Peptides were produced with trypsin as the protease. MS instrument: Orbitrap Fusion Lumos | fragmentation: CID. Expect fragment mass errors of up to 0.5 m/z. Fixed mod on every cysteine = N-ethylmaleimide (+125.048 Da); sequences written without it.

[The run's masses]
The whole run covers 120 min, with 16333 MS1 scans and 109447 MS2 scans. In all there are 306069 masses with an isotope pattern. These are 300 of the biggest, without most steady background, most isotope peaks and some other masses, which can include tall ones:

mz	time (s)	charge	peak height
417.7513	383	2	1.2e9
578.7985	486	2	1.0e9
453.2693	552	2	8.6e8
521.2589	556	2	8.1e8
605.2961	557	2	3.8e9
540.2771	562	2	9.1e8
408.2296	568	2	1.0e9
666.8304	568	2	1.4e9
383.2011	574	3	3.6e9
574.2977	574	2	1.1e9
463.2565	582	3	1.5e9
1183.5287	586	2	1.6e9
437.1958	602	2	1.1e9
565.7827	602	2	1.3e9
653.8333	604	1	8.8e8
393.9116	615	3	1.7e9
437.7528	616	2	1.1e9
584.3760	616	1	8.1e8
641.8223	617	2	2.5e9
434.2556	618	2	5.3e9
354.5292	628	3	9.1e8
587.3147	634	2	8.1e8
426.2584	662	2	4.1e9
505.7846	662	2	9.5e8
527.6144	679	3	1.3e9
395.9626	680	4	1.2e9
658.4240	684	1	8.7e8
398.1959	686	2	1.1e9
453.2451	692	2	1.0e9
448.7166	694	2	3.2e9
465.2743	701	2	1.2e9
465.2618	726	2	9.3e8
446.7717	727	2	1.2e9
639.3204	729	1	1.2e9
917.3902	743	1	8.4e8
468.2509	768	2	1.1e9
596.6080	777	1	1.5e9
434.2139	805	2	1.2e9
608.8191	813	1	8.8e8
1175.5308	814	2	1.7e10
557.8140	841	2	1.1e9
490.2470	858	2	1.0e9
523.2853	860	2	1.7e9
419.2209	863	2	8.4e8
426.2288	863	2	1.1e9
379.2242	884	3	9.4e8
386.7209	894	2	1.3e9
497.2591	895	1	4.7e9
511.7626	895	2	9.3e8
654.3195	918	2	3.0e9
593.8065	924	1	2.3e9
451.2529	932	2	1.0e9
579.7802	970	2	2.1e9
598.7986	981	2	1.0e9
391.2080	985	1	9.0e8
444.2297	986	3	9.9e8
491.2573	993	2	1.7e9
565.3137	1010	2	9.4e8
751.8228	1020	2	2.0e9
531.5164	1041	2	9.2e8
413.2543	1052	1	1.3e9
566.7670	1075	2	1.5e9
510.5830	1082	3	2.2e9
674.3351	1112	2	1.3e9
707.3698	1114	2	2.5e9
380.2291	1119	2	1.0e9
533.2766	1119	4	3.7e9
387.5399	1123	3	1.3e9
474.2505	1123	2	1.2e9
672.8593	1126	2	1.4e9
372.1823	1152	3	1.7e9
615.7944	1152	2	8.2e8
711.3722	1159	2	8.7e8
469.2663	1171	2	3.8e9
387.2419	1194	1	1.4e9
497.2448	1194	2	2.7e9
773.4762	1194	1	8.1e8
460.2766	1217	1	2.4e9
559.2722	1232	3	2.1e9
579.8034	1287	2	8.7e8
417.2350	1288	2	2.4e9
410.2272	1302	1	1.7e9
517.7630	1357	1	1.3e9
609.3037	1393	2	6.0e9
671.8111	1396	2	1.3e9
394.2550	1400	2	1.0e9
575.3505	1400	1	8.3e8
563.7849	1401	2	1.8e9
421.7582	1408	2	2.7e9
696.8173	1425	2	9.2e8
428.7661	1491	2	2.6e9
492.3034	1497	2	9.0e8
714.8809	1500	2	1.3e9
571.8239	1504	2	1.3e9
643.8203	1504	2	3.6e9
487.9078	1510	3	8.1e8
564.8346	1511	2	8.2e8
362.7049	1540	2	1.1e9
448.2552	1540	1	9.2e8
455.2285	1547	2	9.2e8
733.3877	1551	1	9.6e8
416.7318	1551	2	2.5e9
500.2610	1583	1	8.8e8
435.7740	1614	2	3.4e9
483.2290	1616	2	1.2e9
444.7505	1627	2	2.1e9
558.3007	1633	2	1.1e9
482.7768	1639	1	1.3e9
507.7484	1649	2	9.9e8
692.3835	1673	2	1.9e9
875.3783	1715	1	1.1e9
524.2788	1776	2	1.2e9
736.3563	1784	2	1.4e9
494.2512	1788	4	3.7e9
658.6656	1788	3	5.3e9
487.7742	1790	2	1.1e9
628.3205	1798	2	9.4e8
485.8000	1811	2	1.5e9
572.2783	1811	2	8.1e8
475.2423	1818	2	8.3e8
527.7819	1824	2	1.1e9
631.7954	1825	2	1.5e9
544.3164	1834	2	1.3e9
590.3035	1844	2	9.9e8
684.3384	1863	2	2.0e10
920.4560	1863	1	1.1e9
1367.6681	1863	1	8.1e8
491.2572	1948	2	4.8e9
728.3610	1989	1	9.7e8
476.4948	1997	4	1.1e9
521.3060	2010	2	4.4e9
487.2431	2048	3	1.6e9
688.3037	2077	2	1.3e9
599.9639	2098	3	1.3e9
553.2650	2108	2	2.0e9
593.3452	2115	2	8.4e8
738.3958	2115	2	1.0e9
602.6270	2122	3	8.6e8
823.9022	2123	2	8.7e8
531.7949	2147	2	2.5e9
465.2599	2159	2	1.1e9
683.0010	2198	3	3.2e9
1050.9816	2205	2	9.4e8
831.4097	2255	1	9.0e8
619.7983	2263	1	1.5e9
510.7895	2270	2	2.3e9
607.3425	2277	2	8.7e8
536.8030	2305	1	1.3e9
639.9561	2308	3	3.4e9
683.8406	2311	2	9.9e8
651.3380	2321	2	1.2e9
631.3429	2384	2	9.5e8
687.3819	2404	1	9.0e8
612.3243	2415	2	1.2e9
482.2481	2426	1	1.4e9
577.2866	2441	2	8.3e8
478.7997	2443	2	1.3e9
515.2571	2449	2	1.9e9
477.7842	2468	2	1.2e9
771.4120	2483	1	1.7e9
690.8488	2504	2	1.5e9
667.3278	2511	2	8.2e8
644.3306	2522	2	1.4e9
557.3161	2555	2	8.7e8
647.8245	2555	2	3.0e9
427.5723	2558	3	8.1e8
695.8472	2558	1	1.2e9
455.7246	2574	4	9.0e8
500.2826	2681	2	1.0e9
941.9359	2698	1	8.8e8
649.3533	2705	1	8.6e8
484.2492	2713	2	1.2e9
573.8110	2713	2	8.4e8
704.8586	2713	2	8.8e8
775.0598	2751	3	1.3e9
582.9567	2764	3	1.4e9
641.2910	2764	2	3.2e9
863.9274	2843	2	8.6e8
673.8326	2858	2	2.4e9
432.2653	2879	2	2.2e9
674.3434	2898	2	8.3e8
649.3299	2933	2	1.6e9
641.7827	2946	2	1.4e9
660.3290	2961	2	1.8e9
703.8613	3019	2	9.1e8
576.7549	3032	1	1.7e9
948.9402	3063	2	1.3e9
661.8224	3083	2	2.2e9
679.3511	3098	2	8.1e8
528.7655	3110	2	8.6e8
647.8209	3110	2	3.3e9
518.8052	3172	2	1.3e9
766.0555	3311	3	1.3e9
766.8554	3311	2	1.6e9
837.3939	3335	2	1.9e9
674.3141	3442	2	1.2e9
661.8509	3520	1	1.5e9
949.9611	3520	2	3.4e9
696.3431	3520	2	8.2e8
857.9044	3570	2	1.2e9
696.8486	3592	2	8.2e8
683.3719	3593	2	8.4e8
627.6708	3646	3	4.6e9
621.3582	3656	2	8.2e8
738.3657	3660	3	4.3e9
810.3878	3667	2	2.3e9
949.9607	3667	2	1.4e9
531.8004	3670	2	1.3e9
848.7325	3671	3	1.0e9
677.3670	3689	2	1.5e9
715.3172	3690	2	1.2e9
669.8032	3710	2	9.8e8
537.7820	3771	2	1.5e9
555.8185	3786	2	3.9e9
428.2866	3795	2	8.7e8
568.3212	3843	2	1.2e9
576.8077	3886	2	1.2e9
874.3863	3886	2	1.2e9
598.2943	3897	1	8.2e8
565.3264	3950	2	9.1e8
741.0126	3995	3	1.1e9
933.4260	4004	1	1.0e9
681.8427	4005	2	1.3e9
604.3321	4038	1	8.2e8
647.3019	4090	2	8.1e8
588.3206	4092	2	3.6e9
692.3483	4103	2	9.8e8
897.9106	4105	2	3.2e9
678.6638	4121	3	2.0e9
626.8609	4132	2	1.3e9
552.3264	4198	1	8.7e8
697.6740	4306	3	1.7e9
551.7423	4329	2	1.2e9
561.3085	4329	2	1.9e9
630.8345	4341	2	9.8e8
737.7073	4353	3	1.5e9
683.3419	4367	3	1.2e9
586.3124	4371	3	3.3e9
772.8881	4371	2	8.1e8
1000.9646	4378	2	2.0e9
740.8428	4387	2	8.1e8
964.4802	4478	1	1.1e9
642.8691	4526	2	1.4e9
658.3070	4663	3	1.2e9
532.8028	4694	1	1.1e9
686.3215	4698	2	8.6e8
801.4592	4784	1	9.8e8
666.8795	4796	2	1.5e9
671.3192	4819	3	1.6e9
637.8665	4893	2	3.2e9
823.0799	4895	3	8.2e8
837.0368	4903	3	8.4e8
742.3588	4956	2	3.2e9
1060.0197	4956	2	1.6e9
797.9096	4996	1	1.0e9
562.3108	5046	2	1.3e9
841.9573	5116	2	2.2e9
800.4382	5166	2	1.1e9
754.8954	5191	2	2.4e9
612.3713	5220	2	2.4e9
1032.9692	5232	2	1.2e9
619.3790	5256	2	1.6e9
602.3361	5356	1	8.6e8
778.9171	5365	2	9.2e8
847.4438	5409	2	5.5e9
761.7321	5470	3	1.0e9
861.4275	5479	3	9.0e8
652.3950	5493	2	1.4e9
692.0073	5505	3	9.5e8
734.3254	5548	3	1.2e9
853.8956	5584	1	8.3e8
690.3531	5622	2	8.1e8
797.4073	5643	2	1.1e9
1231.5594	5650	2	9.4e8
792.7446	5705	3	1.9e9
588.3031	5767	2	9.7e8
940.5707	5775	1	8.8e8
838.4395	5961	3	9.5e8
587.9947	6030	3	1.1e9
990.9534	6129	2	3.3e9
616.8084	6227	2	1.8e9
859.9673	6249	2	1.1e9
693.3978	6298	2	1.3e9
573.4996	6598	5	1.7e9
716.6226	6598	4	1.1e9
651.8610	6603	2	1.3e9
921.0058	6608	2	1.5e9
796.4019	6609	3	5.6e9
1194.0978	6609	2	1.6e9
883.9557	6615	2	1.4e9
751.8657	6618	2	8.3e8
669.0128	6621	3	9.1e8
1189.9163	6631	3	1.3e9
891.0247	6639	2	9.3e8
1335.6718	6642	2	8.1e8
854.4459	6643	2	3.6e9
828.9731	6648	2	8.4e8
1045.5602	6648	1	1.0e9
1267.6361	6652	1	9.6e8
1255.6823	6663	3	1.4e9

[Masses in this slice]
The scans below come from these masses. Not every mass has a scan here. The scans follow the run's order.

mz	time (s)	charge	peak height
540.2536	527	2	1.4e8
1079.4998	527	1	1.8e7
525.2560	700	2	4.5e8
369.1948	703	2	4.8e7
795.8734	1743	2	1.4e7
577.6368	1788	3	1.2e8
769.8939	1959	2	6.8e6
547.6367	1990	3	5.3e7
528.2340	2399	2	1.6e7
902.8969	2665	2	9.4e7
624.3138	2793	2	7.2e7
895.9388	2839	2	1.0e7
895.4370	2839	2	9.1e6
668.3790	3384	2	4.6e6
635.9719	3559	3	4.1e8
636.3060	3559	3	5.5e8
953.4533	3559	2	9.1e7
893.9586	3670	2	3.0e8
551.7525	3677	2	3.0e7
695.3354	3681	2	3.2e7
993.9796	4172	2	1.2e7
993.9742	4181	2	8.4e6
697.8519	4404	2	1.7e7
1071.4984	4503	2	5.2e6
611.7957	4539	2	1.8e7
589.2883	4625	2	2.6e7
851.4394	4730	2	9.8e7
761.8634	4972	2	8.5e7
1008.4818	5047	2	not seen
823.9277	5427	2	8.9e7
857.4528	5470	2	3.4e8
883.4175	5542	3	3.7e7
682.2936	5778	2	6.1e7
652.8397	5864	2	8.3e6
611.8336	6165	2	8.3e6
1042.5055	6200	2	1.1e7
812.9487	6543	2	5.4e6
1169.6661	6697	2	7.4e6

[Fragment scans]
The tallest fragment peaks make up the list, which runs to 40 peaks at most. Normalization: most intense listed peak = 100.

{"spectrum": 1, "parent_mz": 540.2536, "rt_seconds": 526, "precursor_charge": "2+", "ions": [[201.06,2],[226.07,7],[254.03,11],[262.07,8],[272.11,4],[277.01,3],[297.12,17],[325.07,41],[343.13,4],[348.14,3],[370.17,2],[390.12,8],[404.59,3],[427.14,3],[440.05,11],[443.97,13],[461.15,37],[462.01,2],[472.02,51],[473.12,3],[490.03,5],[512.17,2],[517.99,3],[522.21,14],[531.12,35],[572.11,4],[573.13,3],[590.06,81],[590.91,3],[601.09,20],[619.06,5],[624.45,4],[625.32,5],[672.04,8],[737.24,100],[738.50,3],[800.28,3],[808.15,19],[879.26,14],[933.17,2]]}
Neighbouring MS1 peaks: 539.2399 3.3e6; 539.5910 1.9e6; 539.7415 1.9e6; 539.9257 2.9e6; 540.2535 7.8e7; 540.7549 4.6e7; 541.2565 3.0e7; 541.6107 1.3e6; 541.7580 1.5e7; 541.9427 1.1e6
Ranking:
1) EAAAFEAQDK [99%]
Annotation:
m/z 201.06: b2+
m/z 254.03: b3-H2O+
m/z 262.07: y2+
m/z 272.11: b3+
m/z 325.07: b4-H2O+
m/z 343.13: b4+
m/z 390.12: y3+
m/z 404.59: y7++
m/z 440.05: y8++
m/z 443.97: y4-NH3+
m/z 461.15: y4+
m/z 462.01: y4+ M+1
m/z 472.02: b5-H2O+
m/z 473.12: b5-H2O+ M+1
m/z 490.03: b5+
m/z 531.12: parent-H2O++
m/z 572.11: y5-H2O+
m/z 590.06: y5+
m/z 590.91: y5+ M+1
m/z 601.09: b6-H2O+
m/z 619.06: b6+
m/z 672.04: b7-H2O+
m/z 737.24: y6+
m/z 800.28: b8-H2O+
m/z 808.15: y7+
m/z 879.26: y8+
m/z 933.17: b9+

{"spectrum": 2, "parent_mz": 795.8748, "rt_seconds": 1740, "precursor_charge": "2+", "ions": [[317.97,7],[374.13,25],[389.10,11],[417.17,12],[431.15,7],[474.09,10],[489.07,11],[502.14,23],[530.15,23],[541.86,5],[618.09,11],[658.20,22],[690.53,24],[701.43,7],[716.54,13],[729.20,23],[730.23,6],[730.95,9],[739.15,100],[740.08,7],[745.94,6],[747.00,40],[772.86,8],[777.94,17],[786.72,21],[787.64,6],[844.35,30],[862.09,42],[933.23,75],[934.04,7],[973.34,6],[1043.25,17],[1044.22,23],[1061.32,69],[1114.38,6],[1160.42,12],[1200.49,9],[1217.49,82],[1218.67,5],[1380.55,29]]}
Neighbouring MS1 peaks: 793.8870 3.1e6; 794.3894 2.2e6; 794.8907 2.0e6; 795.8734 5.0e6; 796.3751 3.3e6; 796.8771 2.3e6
Ranking:
1) LPYGVQADEEDAQR [99%]
Annotation:
m/z 374.13: y3+ or b3+
m/z 431.15: b4+
m/z 489.07: y4+
m/z 502.14: a5+
m/z 530.15: b5+
m/z 618.09: y5+
m/z 658.20: b6+
m/z 690.53: y12++
m/z 701.43: a7+
m/z 729.20: b7+ or y6-H2O+
m/z 739.15: y13++
m/z 747.00: y6+
m/z 786.72: parent-H2O++
m/z 844.35: b8+
m/z 862.09: y7+
m/z 933.23: y8+
m/z 934.04: y8+ M+1
m/z 973.34: b9+
m/z 1043.25: y9-H2O+
m/z 1044.22: y9-NH3+
m/z 1061.32: y9+
m/z 1160.42: y10+
m/z 1200.49: b11-NH3+ or y11-NH3+
m/z 1217.49: y11+
m/z 1218.67: y11+ M+1
m/z 1380.55: y12+

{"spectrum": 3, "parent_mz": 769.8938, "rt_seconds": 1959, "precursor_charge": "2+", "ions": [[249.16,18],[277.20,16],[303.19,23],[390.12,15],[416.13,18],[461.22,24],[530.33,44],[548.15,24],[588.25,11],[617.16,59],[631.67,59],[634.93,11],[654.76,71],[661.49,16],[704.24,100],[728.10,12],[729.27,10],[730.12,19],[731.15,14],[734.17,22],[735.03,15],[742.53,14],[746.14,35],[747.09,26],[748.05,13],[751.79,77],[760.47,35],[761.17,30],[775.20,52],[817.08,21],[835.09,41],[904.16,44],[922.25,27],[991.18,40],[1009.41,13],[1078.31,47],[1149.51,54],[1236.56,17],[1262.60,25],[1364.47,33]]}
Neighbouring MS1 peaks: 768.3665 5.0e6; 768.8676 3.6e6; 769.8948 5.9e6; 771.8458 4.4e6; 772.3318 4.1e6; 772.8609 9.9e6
Ranking:
1) YIIASSEASSNLQR [99%]
Annotation:
m/z 249.16: a2+
m/z 277.20: b2+
m/z 303.19: y2+
m/z 390.12: b3+
m/z 416.13: y3+
m/z 461.22: b4+
m/z 530.33: y4+
m/z 548.15: b5+
m/z 617.16: y5+
m/z 631.67: y12++
m/z 634.93: b6+
m/z 704.24: y6+
m/z 746.14: b7-H2O+
m/z 760.47: parent-H2O++
m/z 775.20: y7+
m/z 817.08: b8-H2O+
m/z 835.09: b8+
m/z 904.16: y8+
m/z 922.25: b9+
m/z 991.18: y9+
m/z 1009.41: b10+
m/z 1078.31: y10+
m/z 1149.51: y11+
m/z 1236.56: b12+
m/z 1262.60: y12+
m/z 1364.47: b13+

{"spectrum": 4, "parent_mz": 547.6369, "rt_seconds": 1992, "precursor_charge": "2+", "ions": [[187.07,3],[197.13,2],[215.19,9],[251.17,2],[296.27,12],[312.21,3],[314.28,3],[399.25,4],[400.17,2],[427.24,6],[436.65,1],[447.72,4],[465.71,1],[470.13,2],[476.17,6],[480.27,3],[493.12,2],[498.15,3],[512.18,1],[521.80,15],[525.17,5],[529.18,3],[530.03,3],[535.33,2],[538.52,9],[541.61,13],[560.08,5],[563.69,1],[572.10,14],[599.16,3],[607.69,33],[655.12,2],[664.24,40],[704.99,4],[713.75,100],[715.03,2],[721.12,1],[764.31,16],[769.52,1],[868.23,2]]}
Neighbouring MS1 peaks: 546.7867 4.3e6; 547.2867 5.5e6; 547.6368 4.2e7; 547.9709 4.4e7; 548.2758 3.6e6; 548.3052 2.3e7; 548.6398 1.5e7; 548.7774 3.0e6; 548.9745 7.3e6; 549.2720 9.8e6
Ranking: no confident match

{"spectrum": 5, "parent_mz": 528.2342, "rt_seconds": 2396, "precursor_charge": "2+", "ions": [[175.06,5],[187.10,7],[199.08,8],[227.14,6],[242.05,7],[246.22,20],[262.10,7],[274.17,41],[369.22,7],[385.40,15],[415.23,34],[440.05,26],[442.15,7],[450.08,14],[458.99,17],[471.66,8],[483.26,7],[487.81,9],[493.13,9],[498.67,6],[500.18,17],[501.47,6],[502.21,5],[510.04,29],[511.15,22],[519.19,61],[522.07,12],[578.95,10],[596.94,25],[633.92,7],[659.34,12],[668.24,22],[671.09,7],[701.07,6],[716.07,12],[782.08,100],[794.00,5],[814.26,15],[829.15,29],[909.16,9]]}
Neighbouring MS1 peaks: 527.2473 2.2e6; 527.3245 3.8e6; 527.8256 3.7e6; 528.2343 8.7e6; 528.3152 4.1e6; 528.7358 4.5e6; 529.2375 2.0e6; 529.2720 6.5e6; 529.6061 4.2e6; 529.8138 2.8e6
Ranking:
1) SWNAFGMDK [99%]
Annotation:
m/z 262.10: y2+
m/z 274.17: b2+
m/z 442.15: b4-NH3+
m/z 450.08: y4+
m/z 458.99: b4+
m/z 519.19: parent-H2O++
m/z 596.94: y5+
m/z 668.24: y6+
m/z 782.08: y7+
m/z 794.00: b7+
m/z 909.16: b8+

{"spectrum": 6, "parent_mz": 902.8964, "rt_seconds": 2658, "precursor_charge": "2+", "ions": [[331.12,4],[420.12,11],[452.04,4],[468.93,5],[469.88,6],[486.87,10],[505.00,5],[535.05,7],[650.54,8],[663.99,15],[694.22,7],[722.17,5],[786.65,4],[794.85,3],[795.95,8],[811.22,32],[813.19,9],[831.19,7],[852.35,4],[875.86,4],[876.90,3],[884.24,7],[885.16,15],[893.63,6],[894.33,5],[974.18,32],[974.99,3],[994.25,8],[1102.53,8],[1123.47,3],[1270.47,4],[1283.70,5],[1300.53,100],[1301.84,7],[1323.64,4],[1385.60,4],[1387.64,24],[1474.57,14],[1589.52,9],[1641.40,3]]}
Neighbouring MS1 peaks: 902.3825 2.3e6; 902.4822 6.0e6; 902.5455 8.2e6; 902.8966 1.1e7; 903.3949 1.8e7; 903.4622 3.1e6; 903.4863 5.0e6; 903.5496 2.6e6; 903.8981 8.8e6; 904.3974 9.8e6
Ranking:
1) TNDSSPTQYFEDSSVK [99%]
Annotation:
m/z 331.12: b3+
m/z 420.12: y4+
m/z 486.87: b5-H2O+
m/z 505.00: b5+
m/z 535.05: y5+
m/z 650.54: y11++
m/z 663.99: y6+
m/z 694.22: y12++
m/z 811.22: y7+
m/z 813.19: b8-H2O+
m/z 831.19: b8+
m/z 852.35: y15++
m/z 893.63: parent-H2O++
m/z 974.18: y8+
m/z 974.99: y8+ M+1
m/z 994.25: b9+
m/z 1102.53: y9+
m/z 1123.47: b10-H2O+
m/z 1270.47: b11+
m/z 1300.53: y11+
m/z 1385.60: b12+
m/z 1387.64: y12+
m/z 1474.57: y13+
m/z 1589.52: y14+
m/z 1641.40: b15-NH3+

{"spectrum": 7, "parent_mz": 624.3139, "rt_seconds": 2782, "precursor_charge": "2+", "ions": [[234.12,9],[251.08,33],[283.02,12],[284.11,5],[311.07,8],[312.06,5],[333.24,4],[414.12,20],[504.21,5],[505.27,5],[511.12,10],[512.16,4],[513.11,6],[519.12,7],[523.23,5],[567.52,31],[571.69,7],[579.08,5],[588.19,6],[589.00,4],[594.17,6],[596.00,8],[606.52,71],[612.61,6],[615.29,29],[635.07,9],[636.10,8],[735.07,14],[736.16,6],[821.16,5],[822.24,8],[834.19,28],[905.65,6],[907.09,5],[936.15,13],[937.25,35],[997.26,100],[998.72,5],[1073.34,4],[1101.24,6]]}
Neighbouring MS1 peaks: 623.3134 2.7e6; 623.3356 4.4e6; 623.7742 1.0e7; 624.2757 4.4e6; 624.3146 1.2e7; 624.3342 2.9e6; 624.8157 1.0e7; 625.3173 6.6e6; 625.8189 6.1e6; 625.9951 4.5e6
Ranking:
1) LHYVSEWWK [99%]
Annotation:
m/z 251.08: b2+
m/z 333.24: y2+
m/z 414.12: b3+
m/z 513.11: b4+
m/z 519.12: y3+
m/z 567.52: y8++
m/z 615.29: parent-H2O++
m/z 735.07: y5+
m/z 736.16: y5+ M+1
m/z 834.19: y6+
m/z 997.26: y7+
m/z 1073.34: a8+
m/z 1101.24: b8+

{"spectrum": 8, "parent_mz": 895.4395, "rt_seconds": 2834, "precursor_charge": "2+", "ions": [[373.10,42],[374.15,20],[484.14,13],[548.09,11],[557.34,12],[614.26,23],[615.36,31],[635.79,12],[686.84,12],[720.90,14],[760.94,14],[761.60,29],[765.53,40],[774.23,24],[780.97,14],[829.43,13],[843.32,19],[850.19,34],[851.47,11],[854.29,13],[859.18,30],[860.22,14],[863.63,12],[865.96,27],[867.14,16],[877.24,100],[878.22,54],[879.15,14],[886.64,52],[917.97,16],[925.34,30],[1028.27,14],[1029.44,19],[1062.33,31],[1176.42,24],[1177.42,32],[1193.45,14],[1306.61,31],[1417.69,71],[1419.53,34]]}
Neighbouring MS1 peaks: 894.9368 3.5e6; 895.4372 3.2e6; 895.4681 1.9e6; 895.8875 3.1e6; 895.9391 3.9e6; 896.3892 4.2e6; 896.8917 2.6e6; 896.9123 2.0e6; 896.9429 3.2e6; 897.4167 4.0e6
Ranking:
1) NQQLEDHYFGAIPTR with an M+1 precursor [95%]
Annotation:
m/z 373.10: y3+
m/z 484.14: b4+
m/z 557.34: y5+
m/z 614.26: y6+
m/z 774.23: y13++
m/z 1028.27: b8+
m/z 1176.42: y10+

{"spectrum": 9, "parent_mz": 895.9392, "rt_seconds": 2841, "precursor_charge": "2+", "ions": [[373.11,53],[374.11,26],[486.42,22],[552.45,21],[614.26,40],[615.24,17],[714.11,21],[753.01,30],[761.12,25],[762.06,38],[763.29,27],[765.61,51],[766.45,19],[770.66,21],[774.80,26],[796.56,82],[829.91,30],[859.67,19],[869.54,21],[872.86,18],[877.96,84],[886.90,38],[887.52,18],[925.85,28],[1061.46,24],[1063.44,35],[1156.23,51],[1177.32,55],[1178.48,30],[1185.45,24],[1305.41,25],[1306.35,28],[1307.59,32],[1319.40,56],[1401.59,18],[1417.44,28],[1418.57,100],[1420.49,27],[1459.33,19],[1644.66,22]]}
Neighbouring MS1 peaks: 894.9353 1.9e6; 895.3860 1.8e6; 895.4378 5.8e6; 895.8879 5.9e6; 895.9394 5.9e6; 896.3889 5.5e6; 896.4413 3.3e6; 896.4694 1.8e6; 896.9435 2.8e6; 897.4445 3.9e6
Ranking:
1) NQQLEDHYFGAIPTR with an M+2 precursor [98%]
Annotation:
m/z 373.11: y3+
m/z 614.26: y6+
m/z 615.24: y6+ M+1
m/z 761.12: y7+
m/z 886.90: parent-NH3++
m/z 1061.46: y9+
m/z 1305.41: y11+
m/z 1401.59: y12-NH3+
m/z 1418.57: y12+

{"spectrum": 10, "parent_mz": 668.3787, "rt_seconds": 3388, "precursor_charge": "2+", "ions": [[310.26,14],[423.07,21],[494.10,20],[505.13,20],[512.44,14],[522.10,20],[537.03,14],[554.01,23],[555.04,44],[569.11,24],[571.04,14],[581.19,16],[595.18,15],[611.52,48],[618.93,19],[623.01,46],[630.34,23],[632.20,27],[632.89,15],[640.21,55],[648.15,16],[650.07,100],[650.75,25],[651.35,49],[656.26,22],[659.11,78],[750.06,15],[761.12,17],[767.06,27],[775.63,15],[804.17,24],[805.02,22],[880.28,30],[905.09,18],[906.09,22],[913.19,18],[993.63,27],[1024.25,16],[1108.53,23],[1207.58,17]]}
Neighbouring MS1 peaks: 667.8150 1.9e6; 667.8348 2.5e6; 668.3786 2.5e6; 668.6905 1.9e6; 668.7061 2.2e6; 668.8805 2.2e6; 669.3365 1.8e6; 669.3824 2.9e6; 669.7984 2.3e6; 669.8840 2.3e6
Ranking:
1) KVDLLAASDLYK [99%]
Annotation:
m/z 310.26: y2+
m/z 423.07: y3+
m/z 555.04: y10++
m/z 569.11: b5+
m/z 595.18: b11++ or y11-H2O++
m/z 640.21: b6+
m/z 659.11: parent-H2O++
m/z 767.06: y7+
m/z 880.28: y8+
m/z 913.19: b9+
m/z 993.63: y9+
m/z 1108.53: y10+
m/z 1207.58: y11+

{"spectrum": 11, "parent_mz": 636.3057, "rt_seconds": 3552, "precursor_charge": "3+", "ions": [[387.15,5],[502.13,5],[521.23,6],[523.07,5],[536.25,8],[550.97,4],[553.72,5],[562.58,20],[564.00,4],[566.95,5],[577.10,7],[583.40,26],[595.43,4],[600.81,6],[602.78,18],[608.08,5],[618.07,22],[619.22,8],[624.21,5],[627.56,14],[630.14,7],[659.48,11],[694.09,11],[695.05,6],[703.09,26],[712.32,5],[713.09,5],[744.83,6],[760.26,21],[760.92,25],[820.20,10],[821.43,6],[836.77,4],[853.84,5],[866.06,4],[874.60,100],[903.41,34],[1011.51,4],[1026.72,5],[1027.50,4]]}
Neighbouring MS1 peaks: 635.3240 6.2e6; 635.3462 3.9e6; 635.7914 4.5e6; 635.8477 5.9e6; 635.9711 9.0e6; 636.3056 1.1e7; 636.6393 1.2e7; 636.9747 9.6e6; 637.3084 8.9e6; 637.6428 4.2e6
Ranking:
1) TGCDSLAISIGTSHGAYK with an M+1 precursor [90%]
Annotation:
m/z 387.15: b3+
m/z 502.13: b4+
m/z 583.40: y16+++
m/z 602.78: y12++
m/z 659.48: y13++
m/z 694.09: y14-H2O++
m/z 703.09: y14++
m/z 760.26: y15++
m/z 820.20: y8+
m/z 874.60: y16++
m/z 903.41: y17++

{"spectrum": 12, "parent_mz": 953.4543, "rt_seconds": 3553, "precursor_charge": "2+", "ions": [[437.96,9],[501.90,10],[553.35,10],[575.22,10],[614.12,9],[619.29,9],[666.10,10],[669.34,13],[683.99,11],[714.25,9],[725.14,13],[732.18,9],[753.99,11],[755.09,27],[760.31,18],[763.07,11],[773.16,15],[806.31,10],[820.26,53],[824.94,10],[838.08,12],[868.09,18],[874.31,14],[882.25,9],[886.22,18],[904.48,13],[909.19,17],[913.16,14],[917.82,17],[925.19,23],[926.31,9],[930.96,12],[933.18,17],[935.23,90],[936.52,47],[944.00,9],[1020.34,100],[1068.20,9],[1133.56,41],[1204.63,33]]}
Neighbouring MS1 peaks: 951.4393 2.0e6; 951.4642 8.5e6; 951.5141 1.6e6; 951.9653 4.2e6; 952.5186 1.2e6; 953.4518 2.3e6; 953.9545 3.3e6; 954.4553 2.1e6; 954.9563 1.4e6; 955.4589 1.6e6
Ranking:
1) TGCDSLAISIGTSHGAYK [99%]
Annotation:
m/z 437.96: y4+
m/z 501.90: b4+
m/z 575.22: y5+
m/z 683.99: b6-H2O+
m/z 755.09: b7-H2O+
m/z 760.31: y15++
m/z 763.07: y7+
m/z 773.16: b7+
m/z 820.26: y8+
m/z 874.31: y16++
m/z 886.22: b8+
m/z 933.18: y9+
m/z 1020.34: y10+
m/z 1133.56: y11+
m/z 1204.63: y12+

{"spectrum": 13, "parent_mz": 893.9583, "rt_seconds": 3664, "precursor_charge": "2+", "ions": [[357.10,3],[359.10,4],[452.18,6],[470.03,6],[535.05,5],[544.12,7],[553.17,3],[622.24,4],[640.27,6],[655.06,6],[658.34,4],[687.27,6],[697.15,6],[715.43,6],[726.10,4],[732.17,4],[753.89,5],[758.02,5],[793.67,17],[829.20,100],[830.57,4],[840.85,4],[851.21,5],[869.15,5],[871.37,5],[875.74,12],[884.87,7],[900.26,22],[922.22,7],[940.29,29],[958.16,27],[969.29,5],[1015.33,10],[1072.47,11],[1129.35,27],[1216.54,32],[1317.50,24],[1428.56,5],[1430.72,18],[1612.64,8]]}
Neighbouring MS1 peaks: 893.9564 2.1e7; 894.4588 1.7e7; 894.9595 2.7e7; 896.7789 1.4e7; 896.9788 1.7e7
Ranking:
1) TVGVLTSGGDAPGMNAAIR [99%]
Annotation:
m/z 357.10: b4+
m/z 359.10: y3+
m/z 452.18: b5-H2O+
m/z 470.03: b5+
m/z 544.12: y5+
m/z 553.17: b6-H2O+
m/z 640.27: b7-H2O+
m/z 658.34: b7+
m/z 687.27: a8+
m/z 697.15: b8-H2O+
m/z 732.17: y7+
m/z 793.67: y17++
m/z 829.20: y8+
m/z 869.15: b10-H2O+
m/z 884.87: parent-H2O++
m/z 900.26: y9+
m/z 940.29: b11-H2O+
m/z 958.16: b11+
m/z 1015.33: y10+
m/z 1072.47: y11+
m/z 1129.35: y12+
m/z 1216.54: y13+
m/z 1317.50: y14+
m/z 1428.56: b16+
m/z 1430.72: y15+
m/z 1612.64: b18+

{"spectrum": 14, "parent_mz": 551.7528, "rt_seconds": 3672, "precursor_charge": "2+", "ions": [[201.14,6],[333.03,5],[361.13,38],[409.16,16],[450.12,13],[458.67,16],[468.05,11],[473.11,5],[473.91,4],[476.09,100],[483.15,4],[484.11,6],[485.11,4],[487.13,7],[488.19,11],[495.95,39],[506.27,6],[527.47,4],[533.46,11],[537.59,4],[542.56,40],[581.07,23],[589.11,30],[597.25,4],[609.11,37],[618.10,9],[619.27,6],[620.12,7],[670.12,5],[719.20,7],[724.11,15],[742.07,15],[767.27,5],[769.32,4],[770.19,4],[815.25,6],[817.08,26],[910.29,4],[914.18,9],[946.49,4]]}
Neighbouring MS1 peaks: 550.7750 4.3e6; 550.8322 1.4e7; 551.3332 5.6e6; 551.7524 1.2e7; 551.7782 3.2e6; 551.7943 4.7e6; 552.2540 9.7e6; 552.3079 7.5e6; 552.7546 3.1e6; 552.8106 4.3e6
Ranking:
1) EGVCIDWR [99%]
Annotation:
m/z 361.13: y2+
m/z 409.16: y5++
m/z 458.67: y6++
m/z 476.09: y3+
m/z 487.13: y7++
m/z 495.95: b4-H2O+
m/z 542.56: parent-H2O++
m/z 589.11: y4+
m/z 609.11: b5-H2O+
m/z 724.11: b6-H2O+
m/z 742.07: b6+
m/z 817.08: y5+
m/z 910.29: b7-H2O+

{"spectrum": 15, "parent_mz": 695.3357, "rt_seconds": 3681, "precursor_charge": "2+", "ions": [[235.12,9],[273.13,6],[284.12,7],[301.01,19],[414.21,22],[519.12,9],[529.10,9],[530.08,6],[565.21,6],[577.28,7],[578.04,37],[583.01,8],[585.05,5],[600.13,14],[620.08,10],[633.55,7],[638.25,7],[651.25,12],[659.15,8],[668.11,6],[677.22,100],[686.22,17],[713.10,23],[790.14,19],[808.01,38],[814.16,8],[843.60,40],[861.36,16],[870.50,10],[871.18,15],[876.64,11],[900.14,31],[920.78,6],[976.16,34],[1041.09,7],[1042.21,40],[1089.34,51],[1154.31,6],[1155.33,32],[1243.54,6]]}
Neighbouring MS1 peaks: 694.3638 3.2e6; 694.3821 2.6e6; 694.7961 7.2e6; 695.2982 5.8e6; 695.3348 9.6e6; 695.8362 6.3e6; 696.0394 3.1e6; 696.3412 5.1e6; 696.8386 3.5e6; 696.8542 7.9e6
Ranking:
1) NWLDAIGTDQEK [99%]
Annotation:
m/z 273.13: a2+
m/z 284.12: b2-NH3+
m/z 301.01: b2+
m/z 414.21: b3+
m/z 519.12: y4+
m/z 529.10: b4+
m/z 583.01: b5-NH3+
m/z 600.13: b5+
m/z 620.08: y5+
m/z 638.25: y11++
m/z 659.15: y6-H2O+
m/z 677.22: y6+
m/z 686.22: parent-H2O++
m/z 713.10: b6+
m/z 790.14: y7+
m/z 861.36: y8+
m/z 871.18: b8+
m/z 976.16: y9+
m/z 1089.34: y10+
m/z 1243.54: b11+

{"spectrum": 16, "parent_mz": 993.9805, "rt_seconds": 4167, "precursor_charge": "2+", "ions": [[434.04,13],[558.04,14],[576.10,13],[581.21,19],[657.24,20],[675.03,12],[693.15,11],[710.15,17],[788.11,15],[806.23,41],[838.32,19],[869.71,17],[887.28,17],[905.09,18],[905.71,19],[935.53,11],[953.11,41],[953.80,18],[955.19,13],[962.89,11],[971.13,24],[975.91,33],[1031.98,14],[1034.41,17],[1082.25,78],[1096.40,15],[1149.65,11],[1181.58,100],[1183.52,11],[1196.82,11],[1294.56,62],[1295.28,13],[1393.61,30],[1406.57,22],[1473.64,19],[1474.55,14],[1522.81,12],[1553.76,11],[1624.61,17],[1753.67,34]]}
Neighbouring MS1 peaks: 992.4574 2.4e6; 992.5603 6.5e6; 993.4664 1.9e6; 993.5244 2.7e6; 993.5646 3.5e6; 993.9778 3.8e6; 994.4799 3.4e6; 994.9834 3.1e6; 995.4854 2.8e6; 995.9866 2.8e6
Ranking:
1) VYTTEVIVEDQEFAESK [99%]
Annotation:
m/z 434.04: y4+
m/z 576.10: b5-H2O+
m/z 581.21: y5+
m/z 675.03: b6-H2O+
m/z 693.15: b6+
m/z 710.15: y6+
m/z 788.11: b7-H2O+
m/z 806.23: b7+
m/z 838.32: y7+
m/z 887.28: b8-H2O+
m/z 953.11: y8+
m/z 1034.41: b9+
m/z 1082.25: y9+
m/z 1149.65: b10+
m/z 1181.58: y10+
m/z 1294.56: y11+
m/z 1393.61: y12+
m/z 1406.57: b12+
m/z 1522.81: y13+
m/z 1553.76: b13+
m/z 1624.61: b14+
m/z 1753.67: b15+

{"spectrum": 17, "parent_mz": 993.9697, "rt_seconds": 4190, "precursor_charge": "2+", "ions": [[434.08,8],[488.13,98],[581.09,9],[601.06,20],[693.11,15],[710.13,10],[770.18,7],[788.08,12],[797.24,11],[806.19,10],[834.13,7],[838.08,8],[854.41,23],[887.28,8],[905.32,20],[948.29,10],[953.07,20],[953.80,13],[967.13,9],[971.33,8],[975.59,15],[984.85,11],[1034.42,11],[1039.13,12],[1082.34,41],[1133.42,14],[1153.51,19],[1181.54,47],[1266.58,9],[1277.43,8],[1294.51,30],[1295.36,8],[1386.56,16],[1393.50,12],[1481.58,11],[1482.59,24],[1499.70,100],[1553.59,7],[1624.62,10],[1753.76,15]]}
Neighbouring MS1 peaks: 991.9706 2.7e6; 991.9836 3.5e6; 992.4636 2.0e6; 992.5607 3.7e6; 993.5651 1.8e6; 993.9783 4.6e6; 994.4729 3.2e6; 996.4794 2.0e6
The same precursor as scan 16 and at about the same time. The peaks in common include that scan's y5+, y6+, y7+, y8+, y9+, y10+, y11+ and y12+.
Ranking:
1) VYTTEVIVEDQEFAESK [90%]
Annotation:
m/z 434.08: y4+
m/z 581.09: y5+
m/z 693.11: b6+ or y6-NH3+
m/z 710.13: y6+
m/z 806.19: b7+
m/z 838.08: y7+
m/z 887.28: b8-H2O+
m/z 905.32: b8+
m/z 953.07: y8+
m/z 984.85: parent-H2O++
m/z 1034.42: b9+
m/z 1082.34: y9+
m/z 1181.54: y10+
m/z 1277.43: b11+
m/z 1294.51: y11+
m/z 1295.36: y11+ M+1
m/z 1393.50: y12+
m/z 1553.59: b13+
m/z 1624.62: b14+
m/z 1753.76: b15+

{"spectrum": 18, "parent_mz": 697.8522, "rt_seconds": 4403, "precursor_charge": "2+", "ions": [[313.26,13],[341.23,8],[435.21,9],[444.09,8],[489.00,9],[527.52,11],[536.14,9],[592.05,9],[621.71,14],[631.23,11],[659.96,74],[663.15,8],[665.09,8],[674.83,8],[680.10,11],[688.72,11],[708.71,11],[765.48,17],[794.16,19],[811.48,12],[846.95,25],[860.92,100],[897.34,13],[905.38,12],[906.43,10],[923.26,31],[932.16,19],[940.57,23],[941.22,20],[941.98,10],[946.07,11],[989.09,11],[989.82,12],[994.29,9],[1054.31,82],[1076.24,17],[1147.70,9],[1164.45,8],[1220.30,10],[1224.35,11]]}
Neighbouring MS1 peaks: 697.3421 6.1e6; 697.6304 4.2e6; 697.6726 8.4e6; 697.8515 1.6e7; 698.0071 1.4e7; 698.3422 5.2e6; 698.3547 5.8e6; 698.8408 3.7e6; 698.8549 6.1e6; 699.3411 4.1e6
Ranking:
1) VAGIMEEETFLR [99%]
Annotation:
m/z 341.23: b4+
m/z 435.21: y3+
m/z 444.09: a5+
m/z 527.52: y8++
m/z 536.14: y4+
m/z 665.09: y5+
m/z 688.72: parent-H2O++
m/z 794.16: y6+
m/z 923.26: y7+
m/z 1054.31: y8+
m/z 1220.30: b11+
m/z 1224.35: y10+

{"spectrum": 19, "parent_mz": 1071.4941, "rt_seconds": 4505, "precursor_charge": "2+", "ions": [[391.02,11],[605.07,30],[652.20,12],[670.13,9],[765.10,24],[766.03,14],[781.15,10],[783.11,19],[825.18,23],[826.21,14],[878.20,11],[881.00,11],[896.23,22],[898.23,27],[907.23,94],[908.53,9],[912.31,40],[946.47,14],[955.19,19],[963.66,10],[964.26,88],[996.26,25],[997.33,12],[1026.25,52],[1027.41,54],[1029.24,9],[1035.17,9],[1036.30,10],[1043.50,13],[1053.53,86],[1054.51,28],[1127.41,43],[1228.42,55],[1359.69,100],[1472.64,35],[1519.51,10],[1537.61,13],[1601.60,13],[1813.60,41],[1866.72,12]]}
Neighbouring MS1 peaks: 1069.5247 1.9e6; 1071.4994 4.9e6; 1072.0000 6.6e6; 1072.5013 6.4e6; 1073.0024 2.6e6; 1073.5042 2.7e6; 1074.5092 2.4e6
Ranking:
1) TINPDEIMTTNSGYTLDEK [99%]
Annotation:
m/z 391.02: y3+
m/z 605.07: y5+
m/z 652.20: b6-H2O+
m/z 670.13: b6+
m/z 765.10: b7-H2O+
m/z 766.03: b7-H2O+ M+1
m/z 783.11: b7+
m/z 825.18: y7+
m/z 826.21: y7+ M+1
m/z 896.23: b8-H2O+
m/z 898.23: y16-H2O++
m/z 907.23: y16++
m/z 912.31: y8+
m/z 964.26: y17++
m/z 1026.25: y9+
m/z 1127.41: y10+
m/z 1228.42: y11+
m/z 1359.69: y12+
m/z 1472.64: y13+
m/z 1519.51: b14-H2O+
m/z 1537.61: b14+
m/z 1601.60: y14+
m/z 1813.60: y16+
m/z 1866.72: b17+

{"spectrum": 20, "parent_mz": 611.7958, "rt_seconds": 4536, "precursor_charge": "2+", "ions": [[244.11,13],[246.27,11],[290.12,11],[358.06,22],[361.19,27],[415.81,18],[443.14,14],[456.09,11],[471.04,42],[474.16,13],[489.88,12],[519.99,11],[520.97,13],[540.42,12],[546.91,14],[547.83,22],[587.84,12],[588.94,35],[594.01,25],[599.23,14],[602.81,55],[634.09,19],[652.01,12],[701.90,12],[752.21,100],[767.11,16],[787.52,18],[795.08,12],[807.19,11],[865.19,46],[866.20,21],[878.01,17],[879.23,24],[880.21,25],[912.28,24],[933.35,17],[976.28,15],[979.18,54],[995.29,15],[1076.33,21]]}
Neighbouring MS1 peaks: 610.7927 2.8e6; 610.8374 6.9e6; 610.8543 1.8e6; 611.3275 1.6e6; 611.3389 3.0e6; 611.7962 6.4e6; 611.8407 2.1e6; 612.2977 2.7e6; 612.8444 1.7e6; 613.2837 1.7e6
Ranking:
1) GWNLYDLADR [99%]
Annotation:
m/z 244.11: b2+
m/z 290.12: y2+
m/z 358.06: b3+
m/z 361.19: y3+
m/z 443.14: a4+
m/z 456.09: y4-H2O+
m/z 471.04: b4+
m/z 474.16: y4+
m/z 588.94: y5+
m/z 602.81: parent-H2O++
m/z 634.09: b5+
m/z 752.21: y6+
m/z 865.19: y7+
m/z 866.20: y7+ M+1
m/z 933.35: b8+
m/z 979.18: y8+

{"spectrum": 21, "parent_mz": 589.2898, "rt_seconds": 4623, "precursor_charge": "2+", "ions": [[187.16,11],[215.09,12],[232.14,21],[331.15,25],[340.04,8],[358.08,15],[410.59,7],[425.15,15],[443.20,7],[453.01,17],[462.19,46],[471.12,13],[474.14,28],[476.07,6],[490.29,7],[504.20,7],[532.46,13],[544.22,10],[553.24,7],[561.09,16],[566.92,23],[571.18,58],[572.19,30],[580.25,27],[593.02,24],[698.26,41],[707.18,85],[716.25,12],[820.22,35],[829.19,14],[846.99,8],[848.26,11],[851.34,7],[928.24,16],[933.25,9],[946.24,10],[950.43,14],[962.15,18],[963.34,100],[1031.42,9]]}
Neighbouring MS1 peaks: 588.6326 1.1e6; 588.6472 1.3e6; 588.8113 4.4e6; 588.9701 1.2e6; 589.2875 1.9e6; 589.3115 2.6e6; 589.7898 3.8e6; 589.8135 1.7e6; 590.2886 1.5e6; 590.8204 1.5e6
Ranking:
1) EDIINMMVGR [99%]
Annotation:
m/z 215.09: y2-NH3+
m/z 232.14: y2+
m/z 331.15: y3+
m/z 340.04: b3-H2O+
m/z 358.08: b3+
m/z 410.59: y7++
m/z 443.20: a4+
m/z 453.01: b4-H2O+
m/z 462.19: y4+
m/z 471.12: b4+
m/z 580.25: parent-H2O++
m/z 698.26: b6-H2O+
m/z 707.18: y6+
m/z 716.25: b6+
m/z 820.22: y7+
m/z 829.19: b7-H2O+
m/z 946.24: b8+
m/z 1031.42: y9-NH3+

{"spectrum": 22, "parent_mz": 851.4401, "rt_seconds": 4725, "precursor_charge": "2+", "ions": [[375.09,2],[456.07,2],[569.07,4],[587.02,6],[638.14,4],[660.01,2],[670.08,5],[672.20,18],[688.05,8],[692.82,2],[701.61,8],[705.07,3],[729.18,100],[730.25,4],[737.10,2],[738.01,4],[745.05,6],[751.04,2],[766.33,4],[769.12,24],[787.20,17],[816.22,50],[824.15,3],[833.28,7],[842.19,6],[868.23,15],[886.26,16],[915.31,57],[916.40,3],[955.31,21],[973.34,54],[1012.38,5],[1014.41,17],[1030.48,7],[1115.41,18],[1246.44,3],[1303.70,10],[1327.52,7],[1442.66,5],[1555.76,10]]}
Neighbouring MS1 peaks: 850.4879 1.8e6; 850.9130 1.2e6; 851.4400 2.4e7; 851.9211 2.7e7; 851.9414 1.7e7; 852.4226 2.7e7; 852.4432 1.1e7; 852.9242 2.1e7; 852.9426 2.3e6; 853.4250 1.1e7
Ranking:
1) GLEVGMTVVSGPEADIK [99%]
Annotation:
m/z 375.09: y3+
m/z 456.07: b5+
m/z 569.07: b6-H2O+
m/z 587.02: b6+
m/z 670.08: b7-H2O+
m/z 672.20: y6+
m/z 688.05: b7+
m/z 692.82: y14-H2O++
m/z 701.61: y14++
m/z 729.18: y7+
m/z 730.25: y7+ M+1
m/z 766.33: y15++
m/z 769.12: b8-H2O+
m/z 787.20: b8+
m/z 816.22: y8+
m/z 842.19: parent-H2O++
m/z 868.23: b9-H2O+
m/z 886.26: b9+
m/z 915.31: y9+
m/z 916.40: y9+ M+1
m/z 955.31: b10-H2O+
m/z 973.34: b10+
m/z 1012.38: b11-H2O+
m/z 1014.41: y10+
m/z 1030.48: b11+
m/z 1115.41: y11+
m/z 1246.44: y12+
m/z 1303.70: y13+
m/z 1327.52: b14+
m/z 1442.66: b15+
m/z 1555.76: b16+

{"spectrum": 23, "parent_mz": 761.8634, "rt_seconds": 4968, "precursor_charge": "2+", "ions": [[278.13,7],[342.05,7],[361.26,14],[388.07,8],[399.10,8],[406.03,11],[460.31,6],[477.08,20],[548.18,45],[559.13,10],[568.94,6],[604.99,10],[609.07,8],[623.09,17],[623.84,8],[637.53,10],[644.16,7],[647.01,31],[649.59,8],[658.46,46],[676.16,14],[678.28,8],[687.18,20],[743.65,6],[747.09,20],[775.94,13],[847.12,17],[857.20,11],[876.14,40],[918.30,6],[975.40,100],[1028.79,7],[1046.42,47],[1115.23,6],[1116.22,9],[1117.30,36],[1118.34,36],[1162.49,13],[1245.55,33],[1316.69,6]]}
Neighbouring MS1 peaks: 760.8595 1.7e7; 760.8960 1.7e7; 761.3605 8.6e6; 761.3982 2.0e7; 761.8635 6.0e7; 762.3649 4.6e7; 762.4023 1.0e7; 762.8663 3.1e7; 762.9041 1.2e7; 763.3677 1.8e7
Ranking:
1) KVDDFAAEVAAQAGM [99%]
Annotation:
m/z 278.13: y3+
m/z 388.07: y4-H2O+
m/z 406.03: y4+
m/z 477.08: y5+
m/z 548.18: y6+
m/z 559.13: b11++
m/z 604.99: b5+
m/z 623.09: b12++
m/z 647.01: y7+
m/z 676.16: b6+
m/z 687.18: b14++
m/z 747.09: b7+
m/z 775.94: y8+
m/z 847.12: y9+
m/z 876.14: b8+
m/z 918.30: y10+
m/z 975.40: b9+
m/z 1046.42: b10+
m/z 1117.30: b11+
m/z 1245.55: b12+
m/z 1316.69: b13+

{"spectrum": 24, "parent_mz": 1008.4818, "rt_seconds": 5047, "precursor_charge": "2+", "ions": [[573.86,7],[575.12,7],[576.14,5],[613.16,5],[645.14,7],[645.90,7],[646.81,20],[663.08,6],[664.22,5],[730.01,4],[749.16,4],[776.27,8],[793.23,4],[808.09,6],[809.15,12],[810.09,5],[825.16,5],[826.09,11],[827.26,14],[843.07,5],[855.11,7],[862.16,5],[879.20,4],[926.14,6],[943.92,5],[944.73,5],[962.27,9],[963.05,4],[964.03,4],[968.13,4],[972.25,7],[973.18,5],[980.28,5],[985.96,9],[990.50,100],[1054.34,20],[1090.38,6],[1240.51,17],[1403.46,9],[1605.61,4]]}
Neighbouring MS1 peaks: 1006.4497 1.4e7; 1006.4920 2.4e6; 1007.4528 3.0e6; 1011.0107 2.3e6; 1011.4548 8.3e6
Ranking:
1) TPIVMAYWGAANSDTAYGK [90%]
Annotation:
m/z 613.16: b6+
m/z 776.27: b7+
m/z 855.11: y8+
m/z 926.14: y9+
m/z 962.27: b8+
m/z 980.28: y10-NH3+
m/z 1054.34: y11+
m/z 1090.38: b10+
m/z 1240.51: y12+
m/z 1403.46: y13+
m/z 1605.61: y15+

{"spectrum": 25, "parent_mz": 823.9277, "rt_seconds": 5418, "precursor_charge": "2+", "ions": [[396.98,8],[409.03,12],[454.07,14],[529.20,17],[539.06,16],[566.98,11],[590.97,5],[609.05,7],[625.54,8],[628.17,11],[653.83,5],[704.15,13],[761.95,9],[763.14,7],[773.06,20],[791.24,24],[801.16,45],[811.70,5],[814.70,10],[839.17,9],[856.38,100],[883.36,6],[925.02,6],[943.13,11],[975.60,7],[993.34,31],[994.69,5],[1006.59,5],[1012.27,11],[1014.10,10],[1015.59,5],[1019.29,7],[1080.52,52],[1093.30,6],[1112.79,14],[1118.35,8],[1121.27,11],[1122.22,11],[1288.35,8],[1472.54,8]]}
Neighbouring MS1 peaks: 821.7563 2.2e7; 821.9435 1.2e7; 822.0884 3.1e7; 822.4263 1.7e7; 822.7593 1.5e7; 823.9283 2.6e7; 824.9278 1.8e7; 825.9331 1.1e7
Ranking:
1) CPAGISHPMVGLLAR [99%]
Annotation:
m/z 396.98: b3+
m/z 454.07: b4+
m/z 529.20: y5+
m/z 539.06: a5+
m/z 566.98: b5+
m/z 628.17: y6+
m/z 773.06: b7-H2O+
m/z 791.24: b7+
m/z 814.70: parent-H2O++
m/z 856.38: y8+
m/z 993.34: y9+
m/z 1019.29: b9+
m/z 1080.52: y10+
m/z 1118.35: b10+
m/z 1288.35: b12+
m/z 1472.54: b14+

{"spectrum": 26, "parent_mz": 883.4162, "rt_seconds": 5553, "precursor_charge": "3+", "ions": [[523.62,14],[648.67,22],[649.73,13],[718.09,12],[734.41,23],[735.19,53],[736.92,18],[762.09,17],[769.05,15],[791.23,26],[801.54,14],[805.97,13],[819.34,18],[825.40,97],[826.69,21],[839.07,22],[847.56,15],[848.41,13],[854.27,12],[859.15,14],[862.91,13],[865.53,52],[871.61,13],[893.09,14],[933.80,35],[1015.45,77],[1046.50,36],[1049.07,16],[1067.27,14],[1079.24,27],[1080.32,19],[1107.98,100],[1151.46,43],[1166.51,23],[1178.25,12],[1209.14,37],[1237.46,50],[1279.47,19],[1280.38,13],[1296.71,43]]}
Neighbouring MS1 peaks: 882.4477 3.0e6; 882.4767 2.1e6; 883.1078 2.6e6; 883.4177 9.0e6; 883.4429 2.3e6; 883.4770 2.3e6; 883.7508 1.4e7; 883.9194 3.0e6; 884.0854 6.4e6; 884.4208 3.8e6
Ranking:
1) SSGN(deam)SGQYVWIGLHDPTLGYEPNR [95%]
Annotation:
m/z 523.62: y9++
m/z 735.19: y6+
m/z 791.23: y14++
m/z 825.40: y22+++
m/z 933.80: y16++
m/z 1015.45: y17++
m/z 1046.50: y9+
m/z 1067.27: b10+ or b20++
m/z 1107.98: y19++
m/z 1151.46: y20++
m/z 1209.14: y21++

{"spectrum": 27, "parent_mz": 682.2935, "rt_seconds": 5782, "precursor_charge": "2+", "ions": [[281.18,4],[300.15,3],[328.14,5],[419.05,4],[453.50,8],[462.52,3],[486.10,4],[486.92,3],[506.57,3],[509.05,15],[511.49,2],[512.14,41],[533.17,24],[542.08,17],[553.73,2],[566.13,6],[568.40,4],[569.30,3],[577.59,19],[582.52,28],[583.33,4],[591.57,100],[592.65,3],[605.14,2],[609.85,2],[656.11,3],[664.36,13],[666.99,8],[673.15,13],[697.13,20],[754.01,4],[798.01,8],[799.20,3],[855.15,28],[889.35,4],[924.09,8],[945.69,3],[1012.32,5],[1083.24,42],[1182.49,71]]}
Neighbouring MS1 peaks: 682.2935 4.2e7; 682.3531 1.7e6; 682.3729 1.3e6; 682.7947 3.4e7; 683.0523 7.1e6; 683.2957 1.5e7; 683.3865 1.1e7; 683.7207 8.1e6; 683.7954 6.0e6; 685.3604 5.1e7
Ranking:
1) RFDFMGTCVY [99%]
Annotation:
m/z 281.18: y2+
m/z 419.05: b3+
m/z 509.05: y3+
m/z 533.17: b8-H2O++
m/z 542.08: b8++
m/z 566.13: b4+
m/z 591.57: b9++
m/z 666.99: y5+
m/z 673.15: parent-H2O++
m/z 697.13: b5+
m/z 754.01: b6+
m/z 798.01: y6+
m/z 799.20: y6+ M+1
m/z 855.15: b7+
m/z 1083.24: b8+
m/z 1182.49: b9+

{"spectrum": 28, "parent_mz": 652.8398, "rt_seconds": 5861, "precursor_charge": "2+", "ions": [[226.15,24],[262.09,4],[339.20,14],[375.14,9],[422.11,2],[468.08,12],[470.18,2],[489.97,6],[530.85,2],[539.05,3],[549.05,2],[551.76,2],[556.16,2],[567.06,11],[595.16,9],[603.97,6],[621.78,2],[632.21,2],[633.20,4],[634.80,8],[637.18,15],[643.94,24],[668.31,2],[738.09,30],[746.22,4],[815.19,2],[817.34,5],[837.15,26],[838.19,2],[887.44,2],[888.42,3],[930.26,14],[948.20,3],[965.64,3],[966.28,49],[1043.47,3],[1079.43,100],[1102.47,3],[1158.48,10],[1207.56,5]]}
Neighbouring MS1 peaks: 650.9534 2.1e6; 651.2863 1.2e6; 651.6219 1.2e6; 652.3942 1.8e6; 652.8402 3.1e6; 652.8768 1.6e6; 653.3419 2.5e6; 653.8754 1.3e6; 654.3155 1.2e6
Ranking:
1) PQIEVTFDIDK [99%]
Annotation:
m/z 226.15: b2+
m/z 262.09: y2+
m/z 339.20: b3+
m/z 375.14: y3+
m/z 468.08: b4+
m/z 489.97: y4+
m/z 549.05: b5-H2O+
m/z 567.06: b5+
m/z 595.16: y10-H2O++
m/z 637.18: y5+
m/z 643.94: parent-H2O++
m/z 668.31: b6+
m/z 738.09: y6+
m/z 815.19: b7+
m/z 837.15: y7+
m/z 838.19: y7+ M+1
m/z 930.26: b8+
m/z 948.20: y8-H2O+
m/z 966.28: y8+
m/z 1043.47: b9+
m/z 1079.43: y9+
m/z 1158.48: b10+
m/z 1207.56: y10+

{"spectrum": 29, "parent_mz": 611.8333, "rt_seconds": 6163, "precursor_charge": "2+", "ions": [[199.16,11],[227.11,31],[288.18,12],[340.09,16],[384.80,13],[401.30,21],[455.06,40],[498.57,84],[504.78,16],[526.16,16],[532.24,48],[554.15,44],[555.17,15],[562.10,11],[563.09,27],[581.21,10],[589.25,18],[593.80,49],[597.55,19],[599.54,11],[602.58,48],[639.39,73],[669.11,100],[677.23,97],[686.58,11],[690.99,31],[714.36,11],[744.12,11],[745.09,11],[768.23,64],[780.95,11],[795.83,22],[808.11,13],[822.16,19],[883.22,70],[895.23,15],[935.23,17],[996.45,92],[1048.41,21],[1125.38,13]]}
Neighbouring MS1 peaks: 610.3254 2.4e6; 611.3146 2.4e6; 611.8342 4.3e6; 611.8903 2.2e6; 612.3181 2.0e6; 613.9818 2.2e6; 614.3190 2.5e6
Ranking:
1) PELDVHMLLR [99%]
Annotation:
m/z 199.16: a2+
m/z 227.11: b2+
m/z 288.18: y2+
m/z 340.09: b3+
m/z 384.80: y6++
m/z 401.30: y3+
m/z 455.06: b4+
m/z 498.57: y8++
m/z 526.16: a5+
m/z 532.24: y4+
m/z 554.15: b5+
m/z 555.17: b5+ M+1
m/z 563.09: y9++
m/z 602.58: parent-H2O++
m/z 669.11: y5+
m/z 690.99: b6+
m/z 768.23: y6+
m/z 822.16: b7+
m/z 883.22: y7+
m/z 935.23: b8+
m/z 996.45: y8+
m/z 1048.41: b9+
m/z 1125.38: y9+

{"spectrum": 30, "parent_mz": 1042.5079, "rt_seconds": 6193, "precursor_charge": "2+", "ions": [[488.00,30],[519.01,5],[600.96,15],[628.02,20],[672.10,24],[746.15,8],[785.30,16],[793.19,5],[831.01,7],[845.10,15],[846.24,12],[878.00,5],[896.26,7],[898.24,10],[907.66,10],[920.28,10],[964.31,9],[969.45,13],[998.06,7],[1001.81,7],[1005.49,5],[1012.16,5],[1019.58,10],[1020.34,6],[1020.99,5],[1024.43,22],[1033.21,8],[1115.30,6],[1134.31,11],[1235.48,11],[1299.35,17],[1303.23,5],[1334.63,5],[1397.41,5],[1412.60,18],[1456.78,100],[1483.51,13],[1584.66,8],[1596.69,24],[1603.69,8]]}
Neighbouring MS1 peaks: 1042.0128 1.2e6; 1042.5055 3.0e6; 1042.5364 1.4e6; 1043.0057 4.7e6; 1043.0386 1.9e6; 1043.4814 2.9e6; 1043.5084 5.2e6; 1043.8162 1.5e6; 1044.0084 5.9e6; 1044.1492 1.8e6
Ranking:
1) ACEAQPSTMAAIIALPDEK [90%]
Annotation:
m/z 488.00: y4+
m/z 600.96: y5+
m/z 628.02: b5+
m/z 672.10: y6+
m/z 785.30: y7+
m/z 896.26: b8-NH3+
m/z 898.24: y8+
m/z 969.45: y9+
m/z 998.06: y18-H2O++
m/z 1033.21: parent-H2O++
m/z 1115.30: b10+
m/z 1299.35: b12+
m/z 1412.60: b13+
m/z 1456.78: y14+
m/z 1483.51: b14+
m/z 1584.66: y15+
m/z 1596.69: b15+

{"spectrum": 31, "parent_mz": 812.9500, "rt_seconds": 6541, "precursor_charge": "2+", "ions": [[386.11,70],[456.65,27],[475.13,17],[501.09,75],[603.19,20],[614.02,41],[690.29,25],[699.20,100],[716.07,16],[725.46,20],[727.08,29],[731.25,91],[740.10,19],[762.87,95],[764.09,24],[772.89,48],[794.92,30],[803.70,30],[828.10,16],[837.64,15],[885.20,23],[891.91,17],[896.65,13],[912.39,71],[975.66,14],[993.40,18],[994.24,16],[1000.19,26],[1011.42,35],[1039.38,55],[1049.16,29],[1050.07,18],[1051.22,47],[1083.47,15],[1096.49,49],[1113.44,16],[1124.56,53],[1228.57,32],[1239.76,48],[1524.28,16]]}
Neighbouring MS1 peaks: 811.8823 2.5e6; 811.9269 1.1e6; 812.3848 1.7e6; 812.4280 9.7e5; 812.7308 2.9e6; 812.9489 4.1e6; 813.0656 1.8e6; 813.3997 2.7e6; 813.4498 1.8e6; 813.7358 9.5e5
Ranking:
1) LVAIDLDGTLLDPNR [99%]
Annotation:
m/z 386.11: y3+
m/z 501.09: y4+
m/z 614.02: y5+
m/z 727.08: y6+
m/z 740.10: b7+
m/z 803.70: parent-H2O++
m/z 828.10: y7+
m/z 885.20: y8+
m/z 993.40: b10-H2O+
m/z 1000.19: y9+
m/z 1011.42: b10+
m/z 1113.44: y10+
m/z 1124.56: b11+
m/z 1228.57: y11+
m/z 1239.76: b12+

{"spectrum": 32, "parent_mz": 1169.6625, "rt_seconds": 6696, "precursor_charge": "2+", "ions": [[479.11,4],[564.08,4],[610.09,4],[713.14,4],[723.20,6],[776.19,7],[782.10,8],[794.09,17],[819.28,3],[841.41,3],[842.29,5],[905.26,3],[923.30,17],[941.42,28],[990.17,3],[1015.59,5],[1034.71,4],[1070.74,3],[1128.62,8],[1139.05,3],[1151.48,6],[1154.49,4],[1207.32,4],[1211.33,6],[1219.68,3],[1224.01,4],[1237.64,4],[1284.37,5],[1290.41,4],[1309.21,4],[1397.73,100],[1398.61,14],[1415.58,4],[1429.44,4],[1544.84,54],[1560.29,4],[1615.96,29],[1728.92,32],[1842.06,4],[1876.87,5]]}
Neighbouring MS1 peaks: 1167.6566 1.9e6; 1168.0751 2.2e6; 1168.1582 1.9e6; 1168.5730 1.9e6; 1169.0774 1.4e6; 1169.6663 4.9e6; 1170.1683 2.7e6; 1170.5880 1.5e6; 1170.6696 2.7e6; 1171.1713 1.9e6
Ranking:
1) VGGPADILAFPATIEALTELLVK [90%]
Annotation:
m/z 479.11: b6-H2O+
m/z 610.09: b7+
m/z 723.20: b8+
m/z 923.30: b10-H2O+
m/z 941.42: b10+
m/z 1015.59: y9+
m/z 1128.62: y10+
m/z 1397.73: y13+
m/z 1398.61: y13+ M+1
m/z 1544.84: y14+
m/z 1615.96: y15+
m/z 1728.92: y16+
m/z 1842.06: y17+

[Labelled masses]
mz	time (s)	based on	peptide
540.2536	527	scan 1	EAAAFEAQDK
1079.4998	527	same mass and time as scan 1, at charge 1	EAAAFEAQDK
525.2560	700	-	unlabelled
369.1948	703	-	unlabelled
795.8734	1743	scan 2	LPYGVQADEEDAQR
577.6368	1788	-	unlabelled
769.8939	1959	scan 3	YIIASSEASSNLQR
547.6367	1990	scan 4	unlabelled
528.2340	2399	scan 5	SWNAFGMDK
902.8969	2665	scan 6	TNDSSPTQYFEDSSVK
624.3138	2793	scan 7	LHYVSEWWK
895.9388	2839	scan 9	NQQLEDHYFGAIPTR with an M+2 precursor
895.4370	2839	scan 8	NQQLEDHYFGAIPTR with an M+1 precursor
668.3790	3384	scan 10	KVDLLAASDLYK
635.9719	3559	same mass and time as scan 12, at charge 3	TGCDSLAISIGTSHGAYK
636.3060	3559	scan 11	TGCDSLAISIGTSHGAYK with an M+1 precursor
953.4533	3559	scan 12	TGCDSLAISIGTSHGAYK
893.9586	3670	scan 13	TVGVLTSGGDAPGMNAAIR
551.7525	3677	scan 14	EGVCIDWR
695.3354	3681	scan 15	NWLDAIGTDQEK
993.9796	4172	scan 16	VYTTEVIVEDQEFAESK
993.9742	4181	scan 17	VYTTEVIVEDQEFAESK
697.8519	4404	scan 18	VAGIMEEETFLR
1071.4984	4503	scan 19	TINPDEIMTTNSGYTLDEK
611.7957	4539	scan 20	GWNLYDLADR
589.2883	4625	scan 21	EDIINMMVGR
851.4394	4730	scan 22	GLEVGMTVVSGPEADIK
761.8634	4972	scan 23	KVDDFAAEVAAQAGM
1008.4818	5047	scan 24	TPIVMAYWGAANSDTAYGK
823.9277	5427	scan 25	CPAGISHPMVGLLAR
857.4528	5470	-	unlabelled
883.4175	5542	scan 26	SSGN(deam)SGQYVWIGLHDPTLGYEPNR
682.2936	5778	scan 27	RFDFMGTCVY
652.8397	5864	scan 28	PQIEVTFDIDK
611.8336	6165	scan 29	PELDVHMLLR
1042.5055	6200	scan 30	ACEAQPSTMAAIIALPDEK
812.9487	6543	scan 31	LVAIDLDGTLLDPNR
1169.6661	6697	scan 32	VGGPADILAFPATIEALTELLVK